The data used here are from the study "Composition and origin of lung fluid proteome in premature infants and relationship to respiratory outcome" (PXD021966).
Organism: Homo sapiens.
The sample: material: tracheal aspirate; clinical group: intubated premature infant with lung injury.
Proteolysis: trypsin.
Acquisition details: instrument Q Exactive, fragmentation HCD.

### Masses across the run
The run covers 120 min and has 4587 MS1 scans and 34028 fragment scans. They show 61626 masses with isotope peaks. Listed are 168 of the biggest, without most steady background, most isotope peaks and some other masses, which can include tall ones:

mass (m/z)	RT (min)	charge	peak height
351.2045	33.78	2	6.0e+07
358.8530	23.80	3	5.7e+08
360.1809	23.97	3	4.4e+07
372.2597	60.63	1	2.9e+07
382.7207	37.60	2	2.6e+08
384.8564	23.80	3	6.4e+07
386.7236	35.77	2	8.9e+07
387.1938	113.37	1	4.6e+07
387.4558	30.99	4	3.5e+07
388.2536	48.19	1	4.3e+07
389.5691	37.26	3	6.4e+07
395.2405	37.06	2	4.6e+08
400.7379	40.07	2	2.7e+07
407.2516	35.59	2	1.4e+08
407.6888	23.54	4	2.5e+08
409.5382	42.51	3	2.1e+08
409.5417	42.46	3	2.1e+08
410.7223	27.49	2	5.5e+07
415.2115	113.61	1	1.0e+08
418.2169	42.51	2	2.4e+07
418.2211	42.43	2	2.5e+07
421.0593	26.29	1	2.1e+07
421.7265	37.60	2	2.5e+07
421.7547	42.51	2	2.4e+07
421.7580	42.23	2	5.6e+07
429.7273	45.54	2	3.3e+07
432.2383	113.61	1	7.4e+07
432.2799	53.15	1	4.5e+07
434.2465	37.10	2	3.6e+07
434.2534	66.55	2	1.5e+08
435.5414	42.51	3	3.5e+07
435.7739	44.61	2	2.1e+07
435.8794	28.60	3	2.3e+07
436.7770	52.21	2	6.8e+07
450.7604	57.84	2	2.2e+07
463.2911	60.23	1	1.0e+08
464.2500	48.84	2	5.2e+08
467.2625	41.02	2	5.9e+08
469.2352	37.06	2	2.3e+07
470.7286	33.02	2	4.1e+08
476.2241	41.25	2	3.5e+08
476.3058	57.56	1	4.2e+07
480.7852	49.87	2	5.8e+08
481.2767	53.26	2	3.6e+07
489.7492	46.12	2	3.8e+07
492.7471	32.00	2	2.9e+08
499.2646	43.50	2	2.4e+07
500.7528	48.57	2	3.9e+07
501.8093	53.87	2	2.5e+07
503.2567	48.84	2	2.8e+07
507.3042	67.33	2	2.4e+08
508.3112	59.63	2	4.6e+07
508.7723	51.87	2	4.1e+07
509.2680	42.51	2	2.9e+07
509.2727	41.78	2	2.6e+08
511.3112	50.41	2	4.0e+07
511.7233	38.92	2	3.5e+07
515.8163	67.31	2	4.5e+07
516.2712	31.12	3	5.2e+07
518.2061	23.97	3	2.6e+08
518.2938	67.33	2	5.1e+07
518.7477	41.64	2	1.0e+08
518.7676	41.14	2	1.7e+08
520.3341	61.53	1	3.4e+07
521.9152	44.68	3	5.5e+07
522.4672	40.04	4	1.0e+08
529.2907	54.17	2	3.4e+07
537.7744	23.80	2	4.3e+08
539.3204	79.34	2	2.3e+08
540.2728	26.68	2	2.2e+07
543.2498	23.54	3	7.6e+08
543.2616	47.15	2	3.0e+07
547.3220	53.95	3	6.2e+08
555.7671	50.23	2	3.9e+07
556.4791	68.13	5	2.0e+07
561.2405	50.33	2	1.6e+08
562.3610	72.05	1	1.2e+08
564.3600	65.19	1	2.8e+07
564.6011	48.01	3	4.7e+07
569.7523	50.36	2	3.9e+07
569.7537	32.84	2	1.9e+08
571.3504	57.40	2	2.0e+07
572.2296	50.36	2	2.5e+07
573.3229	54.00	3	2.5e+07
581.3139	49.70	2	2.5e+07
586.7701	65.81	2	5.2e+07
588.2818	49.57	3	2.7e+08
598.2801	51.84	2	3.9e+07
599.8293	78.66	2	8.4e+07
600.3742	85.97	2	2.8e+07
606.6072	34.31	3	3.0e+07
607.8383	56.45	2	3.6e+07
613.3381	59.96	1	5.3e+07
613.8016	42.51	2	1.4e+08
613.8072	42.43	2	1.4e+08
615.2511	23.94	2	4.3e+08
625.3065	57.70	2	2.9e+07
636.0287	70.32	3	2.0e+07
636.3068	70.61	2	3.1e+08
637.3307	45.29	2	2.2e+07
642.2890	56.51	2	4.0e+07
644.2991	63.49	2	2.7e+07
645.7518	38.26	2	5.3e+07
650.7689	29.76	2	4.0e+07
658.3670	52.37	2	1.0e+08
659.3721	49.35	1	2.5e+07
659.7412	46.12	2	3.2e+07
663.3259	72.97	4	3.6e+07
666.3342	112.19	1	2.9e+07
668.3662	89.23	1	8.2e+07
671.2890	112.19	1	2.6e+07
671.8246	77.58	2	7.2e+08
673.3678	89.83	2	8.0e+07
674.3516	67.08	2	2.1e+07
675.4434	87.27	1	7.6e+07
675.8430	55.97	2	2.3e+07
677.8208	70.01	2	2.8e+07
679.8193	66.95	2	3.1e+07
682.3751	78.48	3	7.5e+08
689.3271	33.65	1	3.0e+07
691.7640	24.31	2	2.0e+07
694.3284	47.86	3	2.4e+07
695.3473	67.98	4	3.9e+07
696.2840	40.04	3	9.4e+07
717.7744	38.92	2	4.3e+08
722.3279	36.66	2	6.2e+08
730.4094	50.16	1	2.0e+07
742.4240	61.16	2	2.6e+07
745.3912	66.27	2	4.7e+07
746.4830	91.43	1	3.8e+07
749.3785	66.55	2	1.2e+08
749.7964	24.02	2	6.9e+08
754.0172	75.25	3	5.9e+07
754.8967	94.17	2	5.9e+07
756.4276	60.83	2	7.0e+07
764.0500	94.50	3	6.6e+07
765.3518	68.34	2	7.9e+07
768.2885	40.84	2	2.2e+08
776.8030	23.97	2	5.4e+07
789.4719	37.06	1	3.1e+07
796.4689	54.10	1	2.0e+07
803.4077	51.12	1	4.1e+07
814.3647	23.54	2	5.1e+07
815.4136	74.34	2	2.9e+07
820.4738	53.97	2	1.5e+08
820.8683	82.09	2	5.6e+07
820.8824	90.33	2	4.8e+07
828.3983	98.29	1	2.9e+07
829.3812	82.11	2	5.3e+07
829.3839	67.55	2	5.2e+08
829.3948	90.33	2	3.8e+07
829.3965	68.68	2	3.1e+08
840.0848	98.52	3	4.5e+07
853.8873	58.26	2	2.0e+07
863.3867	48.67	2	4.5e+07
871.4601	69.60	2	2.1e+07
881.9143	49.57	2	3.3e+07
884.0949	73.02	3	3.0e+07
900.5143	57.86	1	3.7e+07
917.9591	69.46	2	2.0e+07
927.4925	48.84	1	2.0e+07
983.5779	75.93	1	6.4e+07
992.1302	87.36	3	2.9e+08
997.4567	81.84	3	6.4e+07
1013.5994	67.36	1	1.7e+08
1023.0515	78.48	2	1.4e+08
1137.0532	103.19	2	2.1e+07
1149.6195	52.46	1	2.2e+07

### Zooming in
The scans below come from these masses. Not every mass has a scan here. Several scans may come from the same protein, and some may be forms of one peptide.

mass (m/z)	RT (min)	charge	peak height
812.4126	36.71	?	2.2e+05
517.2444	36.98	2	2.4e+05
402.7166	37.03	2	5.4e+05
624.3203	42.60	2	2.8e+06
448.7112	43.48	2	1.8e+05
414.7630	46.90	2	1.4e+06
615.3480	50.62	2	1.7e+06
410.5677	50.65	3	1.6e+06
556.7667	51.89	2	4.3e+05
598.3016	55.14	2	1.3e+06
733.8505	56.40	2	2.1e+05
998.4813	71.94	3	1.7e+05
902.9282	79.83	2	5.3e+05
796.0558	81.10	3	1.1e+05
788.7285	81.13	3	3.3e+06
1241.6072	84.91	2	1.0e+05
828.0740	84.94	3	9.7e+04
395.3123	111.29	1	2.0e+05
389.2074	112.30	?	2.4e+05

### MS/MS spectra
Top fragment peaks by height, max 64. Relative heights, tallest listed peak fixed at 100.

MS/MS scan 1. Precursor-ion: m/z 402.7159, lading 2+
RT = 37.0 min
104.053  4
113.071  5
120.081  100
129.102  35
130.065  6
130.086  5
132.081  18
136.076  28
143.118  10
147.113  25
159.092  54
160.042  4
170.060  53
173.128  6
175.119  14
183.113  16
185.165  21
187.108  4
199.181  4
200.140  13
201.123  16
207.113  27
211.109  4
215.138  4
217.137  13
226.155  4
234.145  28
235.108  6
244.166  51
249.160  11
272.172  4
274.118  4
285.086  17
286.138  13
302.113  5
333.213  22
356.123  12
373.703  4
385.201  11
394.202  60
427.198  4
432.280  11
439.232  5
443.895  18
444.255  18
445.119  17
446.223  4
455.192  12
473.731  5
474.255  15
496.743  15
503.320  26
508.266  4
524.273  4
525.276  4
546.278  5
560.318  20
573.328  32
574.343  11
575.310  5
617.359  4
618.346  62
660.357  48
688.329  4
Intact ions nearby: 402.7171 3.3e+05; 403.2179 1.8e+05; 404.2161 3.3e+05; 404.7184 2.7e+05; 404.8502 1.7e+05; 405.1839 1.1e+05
What it could be:
* WDAVVSK, probability 99%
Protein: Sodium-dependent phosphate transport protein 2B (SLC34A2, O95436)
Assignments:
129.102 y1-H2O+
130.086 y1-NH3+
147.113 y1+
159.092 imm W
234.145 y2+
274.118 a2+
286.138 internal-DAV
302.113 b2+
333.213 y3+
394.202 p-NH3++
432.280 y4+
503.320 y5+
618.346 y6+

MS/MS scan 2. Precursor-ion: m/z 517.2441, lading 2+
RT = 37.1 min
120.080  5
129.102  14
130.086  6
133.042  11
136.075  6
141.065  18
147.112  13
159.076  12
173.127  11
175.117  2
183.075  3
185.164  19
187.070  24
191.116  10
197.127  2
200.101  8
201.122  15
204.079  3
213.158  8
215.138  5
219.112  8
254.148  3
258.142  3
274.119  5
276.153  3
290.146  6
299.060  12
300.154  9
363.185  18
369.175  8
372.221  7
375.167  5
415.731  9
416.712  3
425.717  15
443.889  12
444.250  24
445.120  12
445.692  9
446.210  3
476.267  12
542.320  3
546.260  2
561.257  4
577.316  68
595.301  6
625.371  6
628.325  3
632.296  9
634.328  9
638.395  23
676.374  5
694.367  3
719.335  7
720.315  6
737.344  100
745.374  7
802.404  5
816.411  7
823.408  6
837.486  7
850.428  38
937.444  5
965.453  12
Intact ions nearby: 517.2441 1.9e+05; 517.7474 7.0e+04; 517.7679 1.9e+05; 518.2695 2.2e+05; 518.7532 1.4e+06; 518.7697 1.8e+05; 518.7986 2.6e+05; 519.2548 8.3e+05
What it could be:
* C[Carbamidomethyl]AMEGLPQK, probability 50%
* anything else, probability 50%
Protein: Afamin (AFM, P43652), if the peptide is right
Assignments:
129.102 y1-H2O+
130.086 y1-NH3+
133.042 a1+
147.112 y1+
204.079 a2+
258.142 y2-NH3+
372.221 y3+
542.320 y5+
802.404 y7+

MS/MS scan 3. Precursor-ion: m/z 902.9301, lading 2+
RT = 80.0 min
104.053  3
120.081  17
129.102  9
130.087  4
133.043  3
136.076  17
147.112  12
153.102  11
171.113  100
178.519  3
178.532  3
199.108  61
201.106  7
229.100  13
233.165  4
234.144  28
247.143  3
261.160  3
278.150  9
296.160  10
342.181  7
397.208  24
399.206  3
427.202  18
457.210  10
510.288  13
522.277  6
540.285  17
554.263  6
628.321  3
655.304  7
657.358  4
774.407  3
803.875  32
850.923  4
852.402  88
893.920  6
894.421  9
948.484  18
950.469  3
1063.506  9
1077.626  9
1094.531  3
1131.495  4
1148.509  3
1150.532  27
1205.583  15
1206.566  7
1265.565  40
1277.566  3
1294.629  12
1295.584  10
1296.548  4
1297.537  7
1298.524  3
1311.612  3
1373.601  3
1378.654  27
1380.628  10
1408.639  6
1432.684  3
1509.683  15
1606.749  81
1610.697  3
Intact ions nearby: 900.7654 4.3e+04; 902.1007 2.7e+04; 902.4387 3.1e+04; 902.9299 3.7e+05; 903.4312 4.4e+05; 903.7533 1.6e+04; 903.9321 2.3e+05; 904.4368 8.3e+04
What it could be:
* TPPMLDSDGSFFLYSK, probability 99%
Protein: Immunoglobulin heavy constant gamma 2 (IGHG2, P01859) (or a close relative)
Assignments:
104.053 imm M
120.081 imm F
129.102 y1-H2O+
130.087 y1-NH3+
136.076 imm Y
147.112 y1+
171.113 a2+
199.108 b2+
201.106 internal-PM-CO
229.100 internal-PM
233.165 internal-FL-CO
234.144 y2+
261.160 internal-FL
278.150 b3-H2O+
296.160 b3+
342.181 internal-PML
397.208 y3+
399.206 a4+
427.202 b4+
457.210 internal-PMLD
510.288 y4+
522.277 b5-H2O+
540.285 b5+
554.263 internal-PPMLD
655.304 b6+
657.358 y5+
803.875 y14++
852.402 y15++
893.920 p-H2O++
894.421 p-NH3++
948.484 y8+
1063.506 y9+
1148.509 b11+
1150.532 y10+
1265.565 y11+
1277.566 b12-H2O+
1378.654 y12+
1408.639 b13+
1509.683 y13+
1606.749 y14+

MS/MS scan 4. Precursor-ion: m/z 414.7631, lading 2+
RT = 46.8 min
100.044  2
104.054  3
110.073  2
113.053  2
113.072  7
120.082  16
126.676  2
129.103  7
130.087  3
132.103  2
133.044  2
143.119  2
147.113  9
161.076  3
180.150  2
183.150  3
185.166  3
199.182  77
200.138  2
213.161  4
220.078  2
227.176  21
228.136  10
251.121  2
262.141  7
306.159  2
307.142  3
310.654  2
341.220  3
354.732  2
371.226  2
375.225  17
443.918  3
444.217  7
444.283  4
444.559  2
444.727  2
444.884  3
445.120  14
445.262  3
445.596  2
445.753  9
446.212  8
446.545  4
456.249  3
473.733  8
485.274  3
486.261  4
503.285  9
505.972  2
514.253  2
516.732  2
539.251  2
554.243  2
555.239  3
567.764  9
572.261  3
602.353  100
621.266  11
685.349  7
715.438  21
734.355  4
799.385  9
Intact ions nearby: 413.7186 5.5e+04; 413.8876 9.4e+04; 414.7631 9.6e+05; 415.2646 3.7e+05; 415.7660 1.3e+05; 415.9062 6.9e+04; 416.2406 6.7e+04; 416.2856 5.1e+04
What it could be:
* LIVQLDK, probability 99%
Protein: Sodium-dependent phosphate transport protein 2B (SLC34A2, O95436)
Assignments:
129.103 y1-H2O+
130.087 y1-NH3+
147.113 y1+
185.166 internal-IV-CO
199.182 a2+
200.138 internal-VQ-CO
213.161 internal-IV
227.176 b2+
228.136 internal-VQ
262.141 y2+
341.220 internal-IVQ
375.225 y3+
456.249 internal-VQLD
485.274 y4-H2O+
486.261 y4-NH3+
503.285 y4+
602.353 y5+
715.438 y6+

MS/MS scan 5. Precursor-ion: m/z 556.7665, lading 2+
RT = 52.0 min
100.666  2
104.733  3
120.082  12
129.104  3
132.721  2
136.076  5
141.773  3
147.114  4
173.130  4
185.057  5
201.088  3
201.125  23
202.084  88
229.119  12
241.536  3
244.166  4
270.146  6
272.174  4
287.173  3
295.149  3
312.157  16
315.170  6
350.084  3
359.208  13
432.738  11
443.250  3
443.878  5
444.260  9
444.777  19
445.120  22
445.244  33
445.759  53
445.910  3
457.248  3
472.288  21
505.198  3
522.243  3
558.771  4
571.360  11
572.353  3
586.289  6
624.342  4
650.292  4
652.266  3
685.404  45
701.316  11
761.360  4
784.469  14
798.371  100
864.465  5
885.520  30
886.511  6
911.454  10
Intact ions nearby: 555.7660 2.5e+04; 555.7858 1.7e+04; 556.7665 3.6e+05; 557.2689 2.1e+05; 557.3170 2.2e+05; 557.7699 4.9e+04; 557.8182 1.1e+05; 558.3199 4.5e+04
What it could be:
* SNIPDEYFK, probability 99%
Protein: Lumican (LUM, P51884)
Assignments:
120.082 imm F
129.104 y1-H2O+
136.076 imm Y
147.114 y1+
185.057 b2-NH3+
202.084 b2+
287.173 a3+
315.170 b3+
457.248 y3+
505.198 internal-PDEY
586.289 y4+
652.266 internal-PDEYF
701.316 y5+
798.371 y6+
911.454 y7+

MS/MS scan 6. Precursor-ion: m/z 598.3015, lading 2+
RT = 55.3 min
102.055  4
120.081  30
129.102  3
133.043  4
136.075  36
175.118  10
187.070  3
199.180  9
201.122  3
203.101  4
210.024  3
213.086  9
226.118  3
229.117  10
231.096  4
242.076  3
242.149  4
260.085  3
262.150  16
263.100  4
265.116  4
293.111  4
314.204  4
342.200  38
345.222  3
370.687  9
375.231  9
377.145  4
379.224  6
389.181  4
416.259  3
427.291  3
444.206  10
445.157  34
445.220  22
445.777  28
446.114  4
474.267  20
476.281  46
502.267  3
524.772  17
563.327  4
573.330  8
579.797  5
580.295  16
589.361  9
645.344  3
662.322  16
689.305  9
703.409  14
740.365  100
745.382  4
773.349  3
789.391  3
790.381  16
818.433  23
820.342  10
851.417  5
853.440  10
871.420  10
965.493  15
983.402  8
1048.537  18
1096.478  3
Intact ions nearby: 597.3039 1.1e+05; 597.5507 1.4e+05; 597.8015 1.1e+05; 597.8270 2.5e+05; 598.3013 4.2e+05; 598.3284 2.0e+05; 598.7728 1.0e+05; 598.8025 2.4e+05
What it could be:
* ETFDNITISR, probability 99%
Protein: Sodium-dependent phosphate transport protein 2B (SLC34A2, O95436)
Assignments:
102.055 a1+
120.081 imm F
175.118 y1+
203.101 a2+
213.086 b2-H2O+
231.096 b2+
262.150 y2+
375.231 y3+
377.145 internal-FDN
444.206 internal-DNIT
476.281 y4+
524.772 y9-H2O++
589.361 y5+
703.409 y6+
818.433 y7+
965.493 y8+
1048.537 y9-H2O+

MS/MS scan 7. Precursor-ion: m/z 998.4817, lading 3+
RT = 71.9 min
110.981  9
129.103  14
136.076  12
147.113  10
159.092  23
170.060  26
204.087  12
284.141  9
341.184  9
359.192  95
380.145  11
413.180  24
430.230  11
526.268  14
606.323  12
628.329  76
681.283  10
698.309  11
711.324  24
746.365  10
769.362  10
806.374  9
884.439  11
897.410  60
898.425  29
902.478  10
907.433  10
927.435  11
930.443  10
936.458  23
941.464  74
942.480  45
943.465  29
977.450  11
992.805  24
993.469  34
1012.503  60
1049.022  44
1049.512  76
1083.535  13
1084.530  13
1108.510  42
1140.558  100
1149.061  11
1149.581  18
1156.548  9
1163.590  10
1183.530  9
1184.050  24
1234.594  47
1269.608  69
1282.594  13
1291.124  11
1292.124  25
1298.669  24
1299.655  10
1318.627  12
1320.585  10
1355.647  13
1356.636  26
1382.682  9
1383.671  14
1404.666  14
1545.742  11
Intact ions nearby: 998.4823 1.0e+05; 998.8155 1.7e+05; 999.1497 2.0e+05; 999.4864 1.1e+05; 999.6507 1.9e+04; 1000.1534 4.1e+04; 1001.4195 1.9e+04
What it could be:
* WPELGDAQPNPDKYLEGAAGQQPTAPDK, probability 99%
Protein: Sodium-dependent phosphate transport protein 2B (SLC34A2, O95436)
Assignments:
129.103 y1-H2O+
136.076 imm Y
147.113 y1+
159.092 imm W
284.141 b2+
341.184 y3-H2O+
359.192 y3+
413.180 b3+
430.230 y4+
526.268 b4+
628.329 y6+
698.309 b6+
746.365 internal-PDKYLE
769.362 b7+
806.374 b14++
884.439 y8+
897.410 b8+
927.435 b16++
936.458 y27+++
941.464 y9+
943.465 y18++
977.450 b9-NH3+
992.805 p-NH3+++
1012.503 y10+
1049.022 y20++
1083.535 y11+
1084.530 y11+ isotope
1108.510 b10+
1140.558 y12+
1234.594 y24++
1269.608 y13+
1282.594 b24++
1291.124 y25++
1320.585 b12+
1355.647 y26++
1382.682 y14+
1545.742 y15+

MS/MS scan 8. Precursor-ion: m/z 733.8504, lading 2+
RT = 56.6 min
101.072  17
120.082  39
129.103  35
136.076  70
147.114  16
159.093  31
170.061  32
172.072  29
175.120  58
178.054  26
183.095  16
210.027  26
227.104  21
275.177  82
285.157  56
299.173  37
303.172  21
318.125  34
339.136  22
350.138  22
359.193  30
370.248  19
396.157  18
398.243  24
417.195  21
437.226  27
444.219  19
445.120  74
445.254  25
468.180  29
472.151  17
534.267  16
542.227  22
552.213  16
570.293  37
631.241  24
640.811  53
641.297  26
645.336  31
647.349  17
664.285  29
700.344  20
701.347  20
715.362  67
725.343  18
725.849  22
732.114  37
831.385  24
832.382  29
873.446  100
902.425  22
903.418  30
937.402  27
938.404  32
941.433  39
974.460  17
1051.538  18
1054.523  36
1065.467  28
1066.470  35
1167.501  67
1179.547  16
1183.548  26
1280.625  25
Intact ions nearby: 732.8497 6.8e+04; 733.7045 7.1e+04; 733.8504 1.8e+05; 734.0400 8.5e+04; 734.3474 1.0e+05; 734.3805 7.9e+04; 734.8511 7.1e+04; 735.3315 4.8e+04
What it could be:
* WPELGDAQPNPDK, probability 99%
Protein: Sodium-dependent phosphate transport protein 2B (SLC34A2, O95436)
Assignments:
101.072 imm Q
129.103 y1-H2O+
147.114 y1+
159.093 imm W
359.193 y3+
570.293 y5+
640.811 y12++
725.343 p-NH3++
725.849 p-NH3++ isotope
941.433 y9+
1054.523 y10+
1183.548 y11+
1280.625 y12+

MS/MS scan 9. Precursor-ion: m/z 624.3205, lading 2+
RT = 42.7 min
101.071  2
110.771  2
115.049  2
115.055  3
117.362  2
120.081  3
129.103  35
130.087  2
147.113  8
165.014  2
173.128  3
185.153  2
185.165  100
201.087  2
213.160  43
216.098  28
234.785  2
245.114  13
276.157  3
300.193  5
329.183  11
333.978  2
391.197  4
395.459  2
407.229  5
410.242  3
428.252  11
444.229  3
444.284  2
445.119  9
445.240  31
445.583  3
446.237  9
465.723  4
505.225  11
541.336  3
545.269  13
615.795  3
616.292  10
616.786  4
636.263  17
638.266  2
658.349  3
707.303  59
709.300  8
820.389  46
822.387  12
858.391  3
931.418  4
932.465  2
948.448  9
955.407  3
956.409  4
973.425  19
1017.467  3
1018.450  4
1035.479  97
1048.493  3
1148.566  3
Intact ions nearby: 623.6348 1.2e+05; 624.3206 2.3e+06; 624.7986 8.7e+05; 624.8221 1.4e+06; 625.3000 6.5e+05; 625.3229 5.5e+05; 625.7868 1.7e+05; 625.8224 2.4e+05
What it could be:
* VISQIAMNDEK, probability 99%
Protein: Sodium-dependent phosphate transport protein 2B (SLC34A2, O95436)
Assignments:
101.071 imm Q
129.103 y1-H2O+
130.087 y1-NH3+
147.113 y1+
185.165 a2+
213.160 b2+
216.098 internal-SQ
276.157 y2+
300.193 b3+
329.183 internal-ISQ
410.242 b4-H2O+
428.252 b4+
444.229 internal-QIAM
465.723 y8-H2O++
505.225 y4+
541.336 b5+
636.263 y5+
707.303 y6+
820.389 y7+
931.418 y8-NH3+
948.448 y8+
1017.467 y9-H2O+
1018.450 y9-NH3+
1035.479 y9+
1148.566 y10+

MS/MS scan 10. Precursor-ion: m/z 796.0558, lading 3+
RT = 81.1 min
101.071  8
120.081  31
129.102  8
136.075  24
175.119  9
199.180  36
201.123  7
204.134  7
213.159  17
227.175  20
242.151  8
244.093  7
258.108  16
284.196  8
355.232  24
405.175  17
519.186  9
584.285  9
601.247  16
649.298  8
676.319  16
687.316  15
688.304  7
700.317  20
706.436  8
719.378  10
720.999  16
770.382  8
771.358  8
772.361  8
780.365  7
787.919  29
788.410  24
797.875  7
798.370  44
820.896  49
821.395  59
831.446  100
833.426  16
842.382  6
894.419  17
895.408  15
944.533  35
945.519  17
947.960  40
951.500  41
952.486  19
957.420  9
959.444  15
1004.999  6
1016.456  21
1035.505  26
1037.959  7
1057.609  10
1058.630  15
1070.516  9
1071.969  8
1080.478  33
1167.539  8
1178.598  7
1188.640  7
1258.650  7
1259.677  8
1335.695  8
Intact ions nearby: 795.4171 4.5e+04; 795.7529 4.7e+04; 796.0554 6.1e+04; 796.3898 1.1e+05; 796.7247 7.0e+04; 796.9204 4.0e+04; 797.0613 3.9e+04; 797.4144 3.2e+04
What it could be: no peptide assigned

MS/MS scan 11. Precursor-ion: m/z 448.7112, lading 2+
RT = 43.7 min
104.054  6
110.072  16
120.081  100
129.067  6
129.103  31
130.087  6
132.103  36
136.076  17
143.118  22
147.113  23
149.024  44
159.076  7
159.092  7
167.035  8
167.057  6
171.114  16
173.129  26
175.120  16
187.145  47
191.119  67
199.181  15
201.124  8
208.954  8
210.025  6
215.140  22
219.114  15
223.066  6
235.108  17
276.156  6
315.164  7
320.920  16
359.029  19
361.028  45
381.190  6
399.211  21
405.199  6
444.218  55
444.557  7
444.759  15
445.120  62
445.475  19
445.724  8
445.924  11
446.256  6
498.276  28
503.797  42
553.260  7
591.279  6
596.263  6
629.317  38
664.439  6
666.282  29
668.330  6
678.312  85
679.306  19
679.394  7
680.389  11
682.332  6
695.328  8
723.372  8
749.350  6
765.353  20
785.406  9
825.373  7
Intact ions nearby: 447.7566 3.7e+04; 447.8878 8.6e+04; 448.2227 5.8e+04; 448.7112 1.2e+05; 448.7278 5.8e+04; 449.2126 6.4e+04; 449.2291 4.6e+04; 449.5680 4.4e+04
What it could be:
* AFSWEEK, probability 99%
Protein: Hemopexin (HPX, P02790)
Assignments:
120.081 imm F
129.103 y1-H2O+
130.087 y1-NH3+
147.113 y1+
159.092 imm W
191.119 a2+
219.114 b2+
276.156 y2+
405.199 y3+
591.279 y4+
678.312 y5+
825.373 y6+

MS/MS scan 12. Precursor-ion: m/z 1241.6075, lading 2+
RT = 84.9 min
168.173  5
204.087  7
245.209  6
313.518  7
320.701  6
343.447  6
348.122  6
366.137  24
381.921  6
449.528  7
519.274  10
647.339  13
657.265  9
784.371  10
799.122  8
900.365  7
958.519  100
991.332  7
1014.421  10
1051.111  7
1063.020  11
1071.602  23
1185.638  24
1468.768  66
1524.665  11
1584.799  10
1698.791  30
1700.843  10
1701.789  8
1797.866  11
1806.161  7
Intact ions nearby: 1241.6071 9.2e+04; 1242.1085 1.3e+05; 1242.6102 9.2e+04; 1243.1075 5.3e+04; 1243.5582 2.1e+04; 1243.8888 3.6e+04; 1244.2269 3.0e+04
What it could be:
* IDEPTEVDDPWNLPTLQDSGIK, probability 90%
Protein: Sodium-dependent phosphate transport protein 2B (SLC34A2, O95436)
Assignments:
519.274 y5+
647.339 y6+
657.265 internal-PTEVDD
784.371 b7+
958.519 y9+
1014.421 b9+
1063.020 y19++
1071.602 y10+
1185.638 y11+
1468.768 y13+
1524.665 b13+
1698.791 y15+
1797.866 y16+

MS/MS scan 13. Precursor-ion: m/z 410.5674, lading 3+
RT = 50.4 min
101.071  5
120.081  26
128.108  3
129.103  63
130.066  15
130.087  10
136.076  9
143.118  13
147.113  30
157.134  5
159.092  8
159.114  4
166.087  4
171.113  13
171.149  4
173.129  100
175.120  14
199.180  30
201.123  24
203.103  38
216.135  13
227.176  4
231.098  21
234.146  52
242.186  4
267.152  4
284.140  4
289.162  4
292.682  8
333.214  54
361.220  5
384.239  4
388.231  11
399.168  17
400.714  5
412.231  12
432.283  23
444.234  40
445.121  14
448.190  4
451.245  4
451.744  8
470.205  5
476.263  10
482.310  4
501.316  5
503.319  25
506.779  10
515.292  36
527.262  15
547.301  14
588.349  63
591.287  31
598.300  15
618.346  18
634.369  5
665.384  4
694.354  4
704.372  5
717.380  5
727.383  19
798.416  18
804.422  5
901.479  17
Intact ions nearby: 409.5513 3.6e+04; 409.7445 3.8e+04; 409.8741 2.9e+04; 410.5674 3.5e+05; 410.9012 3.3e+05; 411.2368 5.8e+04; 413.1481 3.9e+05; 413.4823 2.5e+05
Against scan 1, the neutral mass is about 425.26 Da heavier. The peaks in common include that scan's y1+, y2+, y3+, y4+, y5+ and y6+. Shifted by that mass: that scan's b2+ to 727.383 (b6+ here).
What it could be:
* SLKPWDAVVSK, probability 99%
Protein: Sodium-dependent phosphate transport protein 2B (SLC34A2, O95436)
Assignments:
129.103 y1-H2O+
130.087 y1-NH3+
143.118 internal-AV-CO
147.113 y1+
159.092 imm W
171.113 internal-AV
173.129 a2+
201.123 b2+
216.135 y2-H2O+
234.146 y2+
242.186 internal-LK
284.140 internal-PW
333.214 y3+
399.168 internal-PWD
432.283 y4+
451.245 y8++
470.205 internal-PWDA
503.319 y5+
506.779 y9-NH3++
515.292 y9++
527.262 internal-KPWD
618.346 y6+
727.383 b6+
798.416 b7+
804.422 y7+
901.479 y8+

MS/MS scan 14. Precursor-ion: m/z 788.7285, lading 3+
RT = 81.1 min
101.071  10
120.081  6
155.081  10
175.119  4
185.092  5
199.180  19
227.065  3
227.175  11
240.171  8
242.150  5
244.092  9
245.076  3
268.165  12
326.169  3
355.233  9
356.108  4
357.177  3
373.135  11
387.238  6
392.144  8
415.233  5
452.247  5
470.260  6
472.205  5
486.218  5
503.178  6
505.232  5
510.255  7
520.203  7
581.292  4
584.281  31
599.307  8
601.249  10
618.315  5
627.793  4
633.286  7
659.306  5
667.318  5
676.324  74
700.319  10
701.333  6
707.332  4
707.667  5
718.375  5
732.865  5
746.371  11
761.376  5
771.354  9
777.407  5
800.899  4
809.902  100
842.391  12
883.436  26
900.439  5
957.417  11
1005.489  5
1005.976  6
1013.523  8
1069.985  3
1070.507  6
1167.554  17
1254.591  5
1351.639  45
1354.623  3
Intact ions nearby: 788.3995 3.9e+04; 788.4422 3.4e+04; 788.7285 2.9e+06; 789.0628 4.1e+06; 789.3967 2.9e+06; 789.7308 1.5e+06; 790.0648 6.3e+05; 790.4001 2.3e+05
What it could be:
* LLQDEFPGIPSPLDAAVEC[Carbamidomethyl]HR, probability 99%
Protein: Hemopexin (HPX, P02790)
Assignments:
101.071 imm Q
120.081 imm F
155.081 internal-PG
175.119 y1+
185.092 internal-PS
199.180 a2+
227.065 internal-DE-H2O
227.175 b2+
242.150 internal-LQ
244.092 internal-QD
245.076 internal-DE
268.165 internal-PGI
326.169 internal-PLD
355.233 b3+
357.177 internal-LQD
373.135 internal-QDE
392.144 internal-DEF
415.233 internal-FPGI
452.247 b4-H2O+
470.260 b4+
472.205 y3+
486.218 internal-LQDE
510.255 internal-PSPLD
520.203 internal-QDEF
581.292 b5-H2O+
584.281 y10++
599.307 b5+
601.249 y4+
627.793 y11++
667.318 y12-H2O++
676.324 y12++
700.319 y5+
718.375 a6+
732.865 y13++
746.371 b6+
761.376 y14++
771.354 y6+
800.899 y15-H2O++
809.902 y15++
842.391 y7+
883.436 y16++
900.439 b8+
957.417 y8+
1013.523 b9+
1070.507 y9+
1167.554 y10+
1254.591 y11+
1351.639 y12+

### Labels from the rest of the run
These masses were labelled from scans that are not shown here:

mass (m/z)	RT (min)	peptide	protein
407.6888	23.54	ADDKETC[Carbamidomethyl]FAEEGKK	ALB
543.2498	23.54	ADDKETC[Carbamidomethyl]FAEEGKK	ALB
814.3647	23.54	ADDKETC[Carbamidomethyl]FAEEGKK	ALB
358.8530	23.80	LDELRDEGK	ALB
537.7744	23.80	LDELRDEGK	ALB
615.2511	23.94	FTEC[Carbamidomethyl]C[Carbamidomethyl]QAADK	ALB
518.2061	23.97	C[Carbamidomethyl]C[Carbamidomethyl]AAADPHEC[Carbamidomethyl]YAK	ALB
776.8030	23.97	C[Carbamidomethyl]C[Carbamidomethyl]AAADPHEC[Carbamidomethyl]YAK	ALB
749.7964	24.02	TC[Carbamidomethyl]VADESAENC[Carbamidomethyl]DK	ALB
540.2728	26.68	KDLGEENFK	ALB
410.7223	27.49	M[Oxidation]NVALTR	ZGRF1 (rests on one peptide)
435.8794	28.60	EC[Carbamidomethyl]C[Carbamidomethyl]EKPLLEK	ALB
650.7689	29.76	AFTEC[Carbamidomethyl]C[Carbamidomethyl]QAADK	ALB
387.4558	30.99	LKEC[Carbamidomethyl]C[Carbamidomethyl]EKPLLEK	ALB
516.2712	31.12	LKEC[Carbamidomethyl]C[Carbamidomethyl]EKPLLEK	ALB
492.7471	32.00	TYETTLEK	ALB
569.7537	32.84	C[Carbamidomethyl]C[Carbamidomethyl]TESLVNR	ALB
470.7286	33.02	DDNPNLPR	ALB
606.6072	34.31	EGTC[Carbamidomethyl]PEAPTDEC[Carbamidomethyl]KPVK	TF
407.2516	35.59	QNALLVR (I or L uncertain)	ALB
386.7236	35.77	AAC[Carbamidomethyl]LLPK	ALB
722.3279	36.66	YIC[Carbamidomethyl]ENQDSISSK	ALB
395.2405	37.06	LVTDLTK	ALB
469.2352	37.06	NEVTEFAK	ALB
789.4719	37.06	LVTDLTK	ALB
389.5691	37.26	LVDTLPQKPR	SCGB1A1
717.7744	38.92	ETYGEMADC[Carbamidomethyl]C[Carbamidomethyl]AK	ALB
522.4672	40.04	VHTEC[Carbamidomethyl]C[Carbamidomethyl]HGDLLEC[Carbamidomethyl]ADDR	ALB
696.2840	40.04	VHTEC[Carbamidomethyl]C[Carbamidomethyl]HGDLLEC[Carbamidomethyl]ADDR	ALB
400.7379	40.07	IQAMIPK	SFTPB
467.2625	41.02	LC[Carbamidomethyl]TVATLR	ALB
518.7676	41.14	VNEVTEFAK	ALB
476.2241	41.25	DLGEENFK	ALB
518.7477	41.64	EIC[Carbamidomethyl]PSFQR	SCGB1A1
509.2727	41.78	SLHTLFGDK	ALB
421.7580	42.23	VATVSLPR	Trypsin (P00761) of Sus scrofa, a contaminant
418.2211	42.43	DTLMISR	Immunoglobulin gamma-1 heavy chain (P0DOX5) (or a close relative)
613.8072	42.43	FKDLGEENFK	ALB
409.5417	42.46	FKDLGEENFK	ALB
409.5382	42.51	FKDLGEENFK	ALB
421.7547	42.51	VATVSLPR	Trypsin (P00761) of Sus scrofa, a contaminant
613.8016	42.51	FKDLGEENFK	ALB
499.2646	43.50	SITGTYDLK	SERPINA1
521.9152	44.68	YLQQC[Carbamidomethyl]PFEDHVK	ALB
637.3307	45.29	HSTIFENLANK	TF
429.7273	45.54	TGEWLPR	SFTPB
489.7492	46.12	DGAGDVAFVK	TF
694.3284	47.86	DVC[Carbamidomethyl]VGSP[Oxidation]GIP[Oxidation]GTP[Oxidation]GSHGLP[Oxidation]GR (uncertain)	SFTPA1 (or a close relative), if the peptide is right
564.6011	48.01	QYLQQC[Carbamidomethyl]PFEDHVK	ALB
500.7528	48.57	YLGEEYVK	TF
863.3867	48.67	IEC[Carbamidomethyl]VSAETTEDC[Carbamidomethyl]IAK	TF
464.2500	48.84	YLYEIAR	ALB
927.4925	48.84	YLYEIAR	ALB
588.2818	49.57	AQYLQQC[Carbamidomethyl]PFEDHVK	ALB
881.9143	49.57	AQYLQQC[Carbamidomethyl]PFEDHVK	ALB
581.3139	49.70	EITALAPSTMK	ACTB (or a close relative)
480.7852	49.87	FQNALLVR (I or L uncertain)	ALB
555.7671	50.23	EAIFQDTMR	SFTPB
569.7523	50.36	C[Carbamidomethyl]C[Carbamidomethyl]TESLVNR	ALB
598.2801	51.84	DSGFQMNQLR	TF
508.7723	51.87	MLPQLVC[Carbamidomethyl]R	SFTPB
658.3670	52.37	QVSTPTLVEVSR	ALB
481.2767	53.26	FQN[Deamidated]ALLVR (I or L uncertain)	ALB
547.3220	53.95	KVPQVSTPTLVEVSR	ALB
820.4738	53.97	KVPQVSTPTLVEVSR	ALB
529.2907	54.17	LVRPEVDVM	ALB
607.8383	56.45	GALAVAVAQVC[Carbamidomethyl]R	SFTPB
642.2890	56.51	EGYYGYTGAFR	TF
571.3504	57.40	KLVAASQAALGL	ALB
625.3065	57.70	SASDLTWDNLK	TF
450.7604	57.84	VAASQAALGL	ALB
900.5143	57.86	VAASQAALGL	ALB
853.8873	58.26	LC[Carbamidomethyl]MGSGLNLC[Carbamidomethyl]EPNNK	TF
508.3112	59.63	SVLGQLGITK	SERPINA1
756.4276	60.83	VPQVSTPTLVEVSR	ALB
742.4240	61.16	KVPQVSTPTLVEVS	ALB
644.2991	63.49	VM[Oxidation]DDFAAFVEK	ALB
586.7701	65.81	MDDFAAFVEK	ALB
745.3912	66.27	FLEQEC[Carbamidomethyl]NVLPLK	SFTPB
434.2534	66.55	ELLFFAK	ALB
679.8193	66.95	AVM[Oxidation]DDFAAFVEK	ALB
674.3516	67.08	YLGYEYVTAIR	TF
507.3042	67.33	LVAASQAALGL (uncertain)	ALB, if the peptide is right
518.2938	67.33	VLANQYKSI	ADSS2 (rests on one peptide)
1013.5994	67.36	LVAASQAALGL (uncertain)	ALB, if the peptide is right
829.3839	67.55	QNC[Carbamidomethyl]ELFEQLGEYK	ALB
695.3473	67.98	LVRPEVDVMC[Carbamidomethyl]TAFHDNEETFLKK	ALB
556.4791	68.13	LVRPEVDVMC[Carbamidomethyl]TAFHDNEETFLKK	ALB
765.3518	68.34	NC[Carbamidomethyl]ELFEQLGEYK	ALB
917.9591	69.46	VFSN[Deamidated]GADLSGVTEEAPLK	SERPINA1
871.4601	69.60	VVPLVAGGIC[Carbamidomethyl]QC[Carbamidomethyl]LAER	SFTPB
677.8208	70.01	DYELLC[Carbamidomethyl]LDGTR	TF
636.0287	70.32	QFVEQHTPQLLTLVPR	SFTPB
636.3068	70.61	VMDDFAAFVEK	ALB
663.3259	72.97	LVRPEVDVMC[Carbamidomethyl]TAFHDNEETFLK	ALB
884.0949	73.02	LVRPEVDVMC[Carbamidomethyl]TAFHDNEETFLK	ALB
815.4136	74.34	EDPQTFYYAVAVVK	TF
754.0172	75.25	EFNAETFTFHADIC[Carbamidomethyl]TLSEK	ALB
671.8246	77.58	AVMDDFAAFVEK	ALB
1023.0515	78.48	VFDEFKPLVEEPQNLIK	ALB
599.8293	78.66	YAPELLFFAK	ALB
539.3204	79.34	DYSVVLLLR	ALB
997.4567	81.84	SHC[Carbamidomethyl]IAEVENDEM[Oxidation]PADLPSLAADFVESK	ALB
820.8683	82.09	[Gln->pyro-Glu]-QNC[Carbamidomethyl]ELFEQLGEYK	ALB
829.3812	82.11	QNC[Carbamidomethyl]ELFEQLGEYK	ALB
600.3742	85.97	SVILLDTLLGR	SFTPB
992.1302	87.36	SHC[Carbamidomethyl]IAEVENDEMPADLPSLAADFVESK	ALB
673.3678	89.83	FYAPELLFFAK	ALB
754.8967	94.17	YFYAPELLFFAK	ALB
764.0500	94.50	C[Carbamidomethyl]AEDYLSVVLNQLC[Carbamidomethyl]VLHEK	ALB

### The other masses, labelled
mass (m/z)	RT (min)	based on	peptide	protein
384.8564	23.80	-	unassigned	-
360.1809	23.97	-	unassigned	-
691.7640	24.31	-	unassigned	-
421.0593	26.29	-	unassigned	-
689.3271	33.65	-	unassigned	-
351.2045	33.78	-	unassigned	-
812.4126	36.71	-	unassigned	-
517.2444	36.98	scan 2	C[Carbamidomethyl]AMEGLPQK (uncertain)	AFM, if the peptide is right
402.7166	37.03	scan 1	WDAVVSK	SLC34A2
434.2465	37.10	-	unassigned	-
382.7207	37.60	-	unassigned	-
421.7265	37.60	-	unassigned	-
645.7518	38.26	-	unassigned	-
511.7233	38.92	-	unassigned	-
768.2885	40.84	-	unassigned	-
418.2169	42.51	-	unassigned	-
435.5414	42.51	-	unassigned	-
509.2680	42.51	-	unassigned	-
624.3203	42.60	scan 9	VISQIAMNDEK	SLC34A2
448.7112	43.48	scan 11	AFSWEEK	HPX
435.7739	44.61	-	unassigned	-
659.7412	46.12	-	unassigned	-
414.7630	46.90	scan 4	LIVQLDK	SLC34A2
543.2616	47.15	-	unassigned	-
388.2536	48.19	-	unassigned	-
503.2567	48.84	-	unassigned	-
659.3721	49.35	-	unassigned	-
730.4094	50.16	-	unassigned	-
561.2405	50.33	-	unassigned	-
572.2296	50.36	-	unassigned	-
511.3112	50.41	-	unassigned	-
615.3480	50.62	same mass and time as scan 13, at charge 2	SLKPWDAVVSK	SLC34A2
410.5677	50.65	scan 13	SLKPWDAVVSK	SLC34A2
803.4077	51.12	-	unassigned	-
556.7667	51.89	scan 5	SNIPDEYFK	LUM
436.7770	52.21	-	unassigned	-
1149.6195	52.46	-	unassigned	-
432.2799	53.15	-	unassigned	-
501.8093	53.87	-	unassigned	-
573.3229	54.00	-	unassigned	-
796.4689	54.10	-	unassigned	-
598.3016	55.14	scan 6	ETFDNITISR	SLC34A2
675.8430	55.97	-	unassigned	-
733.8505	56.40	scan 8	WPELGDAQPNPDK	SLC34A2
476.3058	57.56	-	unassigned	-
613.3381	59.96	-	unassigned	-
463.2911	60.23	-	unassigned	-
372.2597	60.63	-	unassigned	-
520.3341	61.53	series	likely an ethoxylated polymer, in a series with steps of C2H4O	-
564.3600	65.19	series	likely an ethoxylated polymer, in a series with steps of C2H4O	-
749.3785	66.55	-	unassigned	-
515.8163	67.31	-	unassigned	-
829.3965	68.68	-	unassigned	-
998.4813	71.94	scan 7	WPELGDAQPNPDKYLEGAAGQQPTAPDK	SLC34A2
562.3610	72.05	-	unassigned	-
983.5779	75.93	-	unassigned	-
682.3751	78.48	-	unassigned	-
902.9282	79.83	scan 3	TPPMLDSDGSFFLYSK	IGHG2 (or a close relative)
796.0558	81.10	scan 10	unassigned	-
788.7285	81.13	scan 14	LLQDEFPGIPSPLDAAVEC[Carbamidomethyl]HR	HPX
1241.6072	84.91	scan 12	IDEPTEVDDPWNLPTLQDSGIK	SLC34A2
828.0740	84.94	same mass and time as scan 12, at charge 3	IDEPTEVDDPWNLPTLQDSGIK	SLC34A2
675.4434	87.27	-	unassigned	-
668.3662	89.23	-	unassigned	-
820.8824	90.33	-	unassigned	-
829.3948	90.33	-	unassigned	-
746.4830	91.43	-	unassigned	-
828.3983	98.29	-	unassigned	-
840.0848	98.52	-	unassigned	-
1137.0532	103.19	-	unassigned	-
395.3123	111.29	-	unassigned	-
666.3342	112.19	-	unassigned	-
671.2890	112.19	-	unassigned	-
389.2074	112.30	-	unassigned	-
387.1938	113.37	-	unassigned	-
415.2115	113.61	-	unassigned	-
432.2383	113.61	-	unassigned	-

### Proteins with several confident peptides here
- Scans 1, 4, 6, 7, 8, 9, 12 and 13: 8 peptides of Sodium-dependent phosphate transport protein 2B (SLC34A2, O95436). These scans cover residues 4-31, 60-81, 274-280, 282-292, 599-609 and 663-672 of its 690 residues.
- Scans 11 and 14: 2 peptides of Hemopexin (HPX, P02790). These scans cover residues 131-151 and 311-317 of its 462 residues.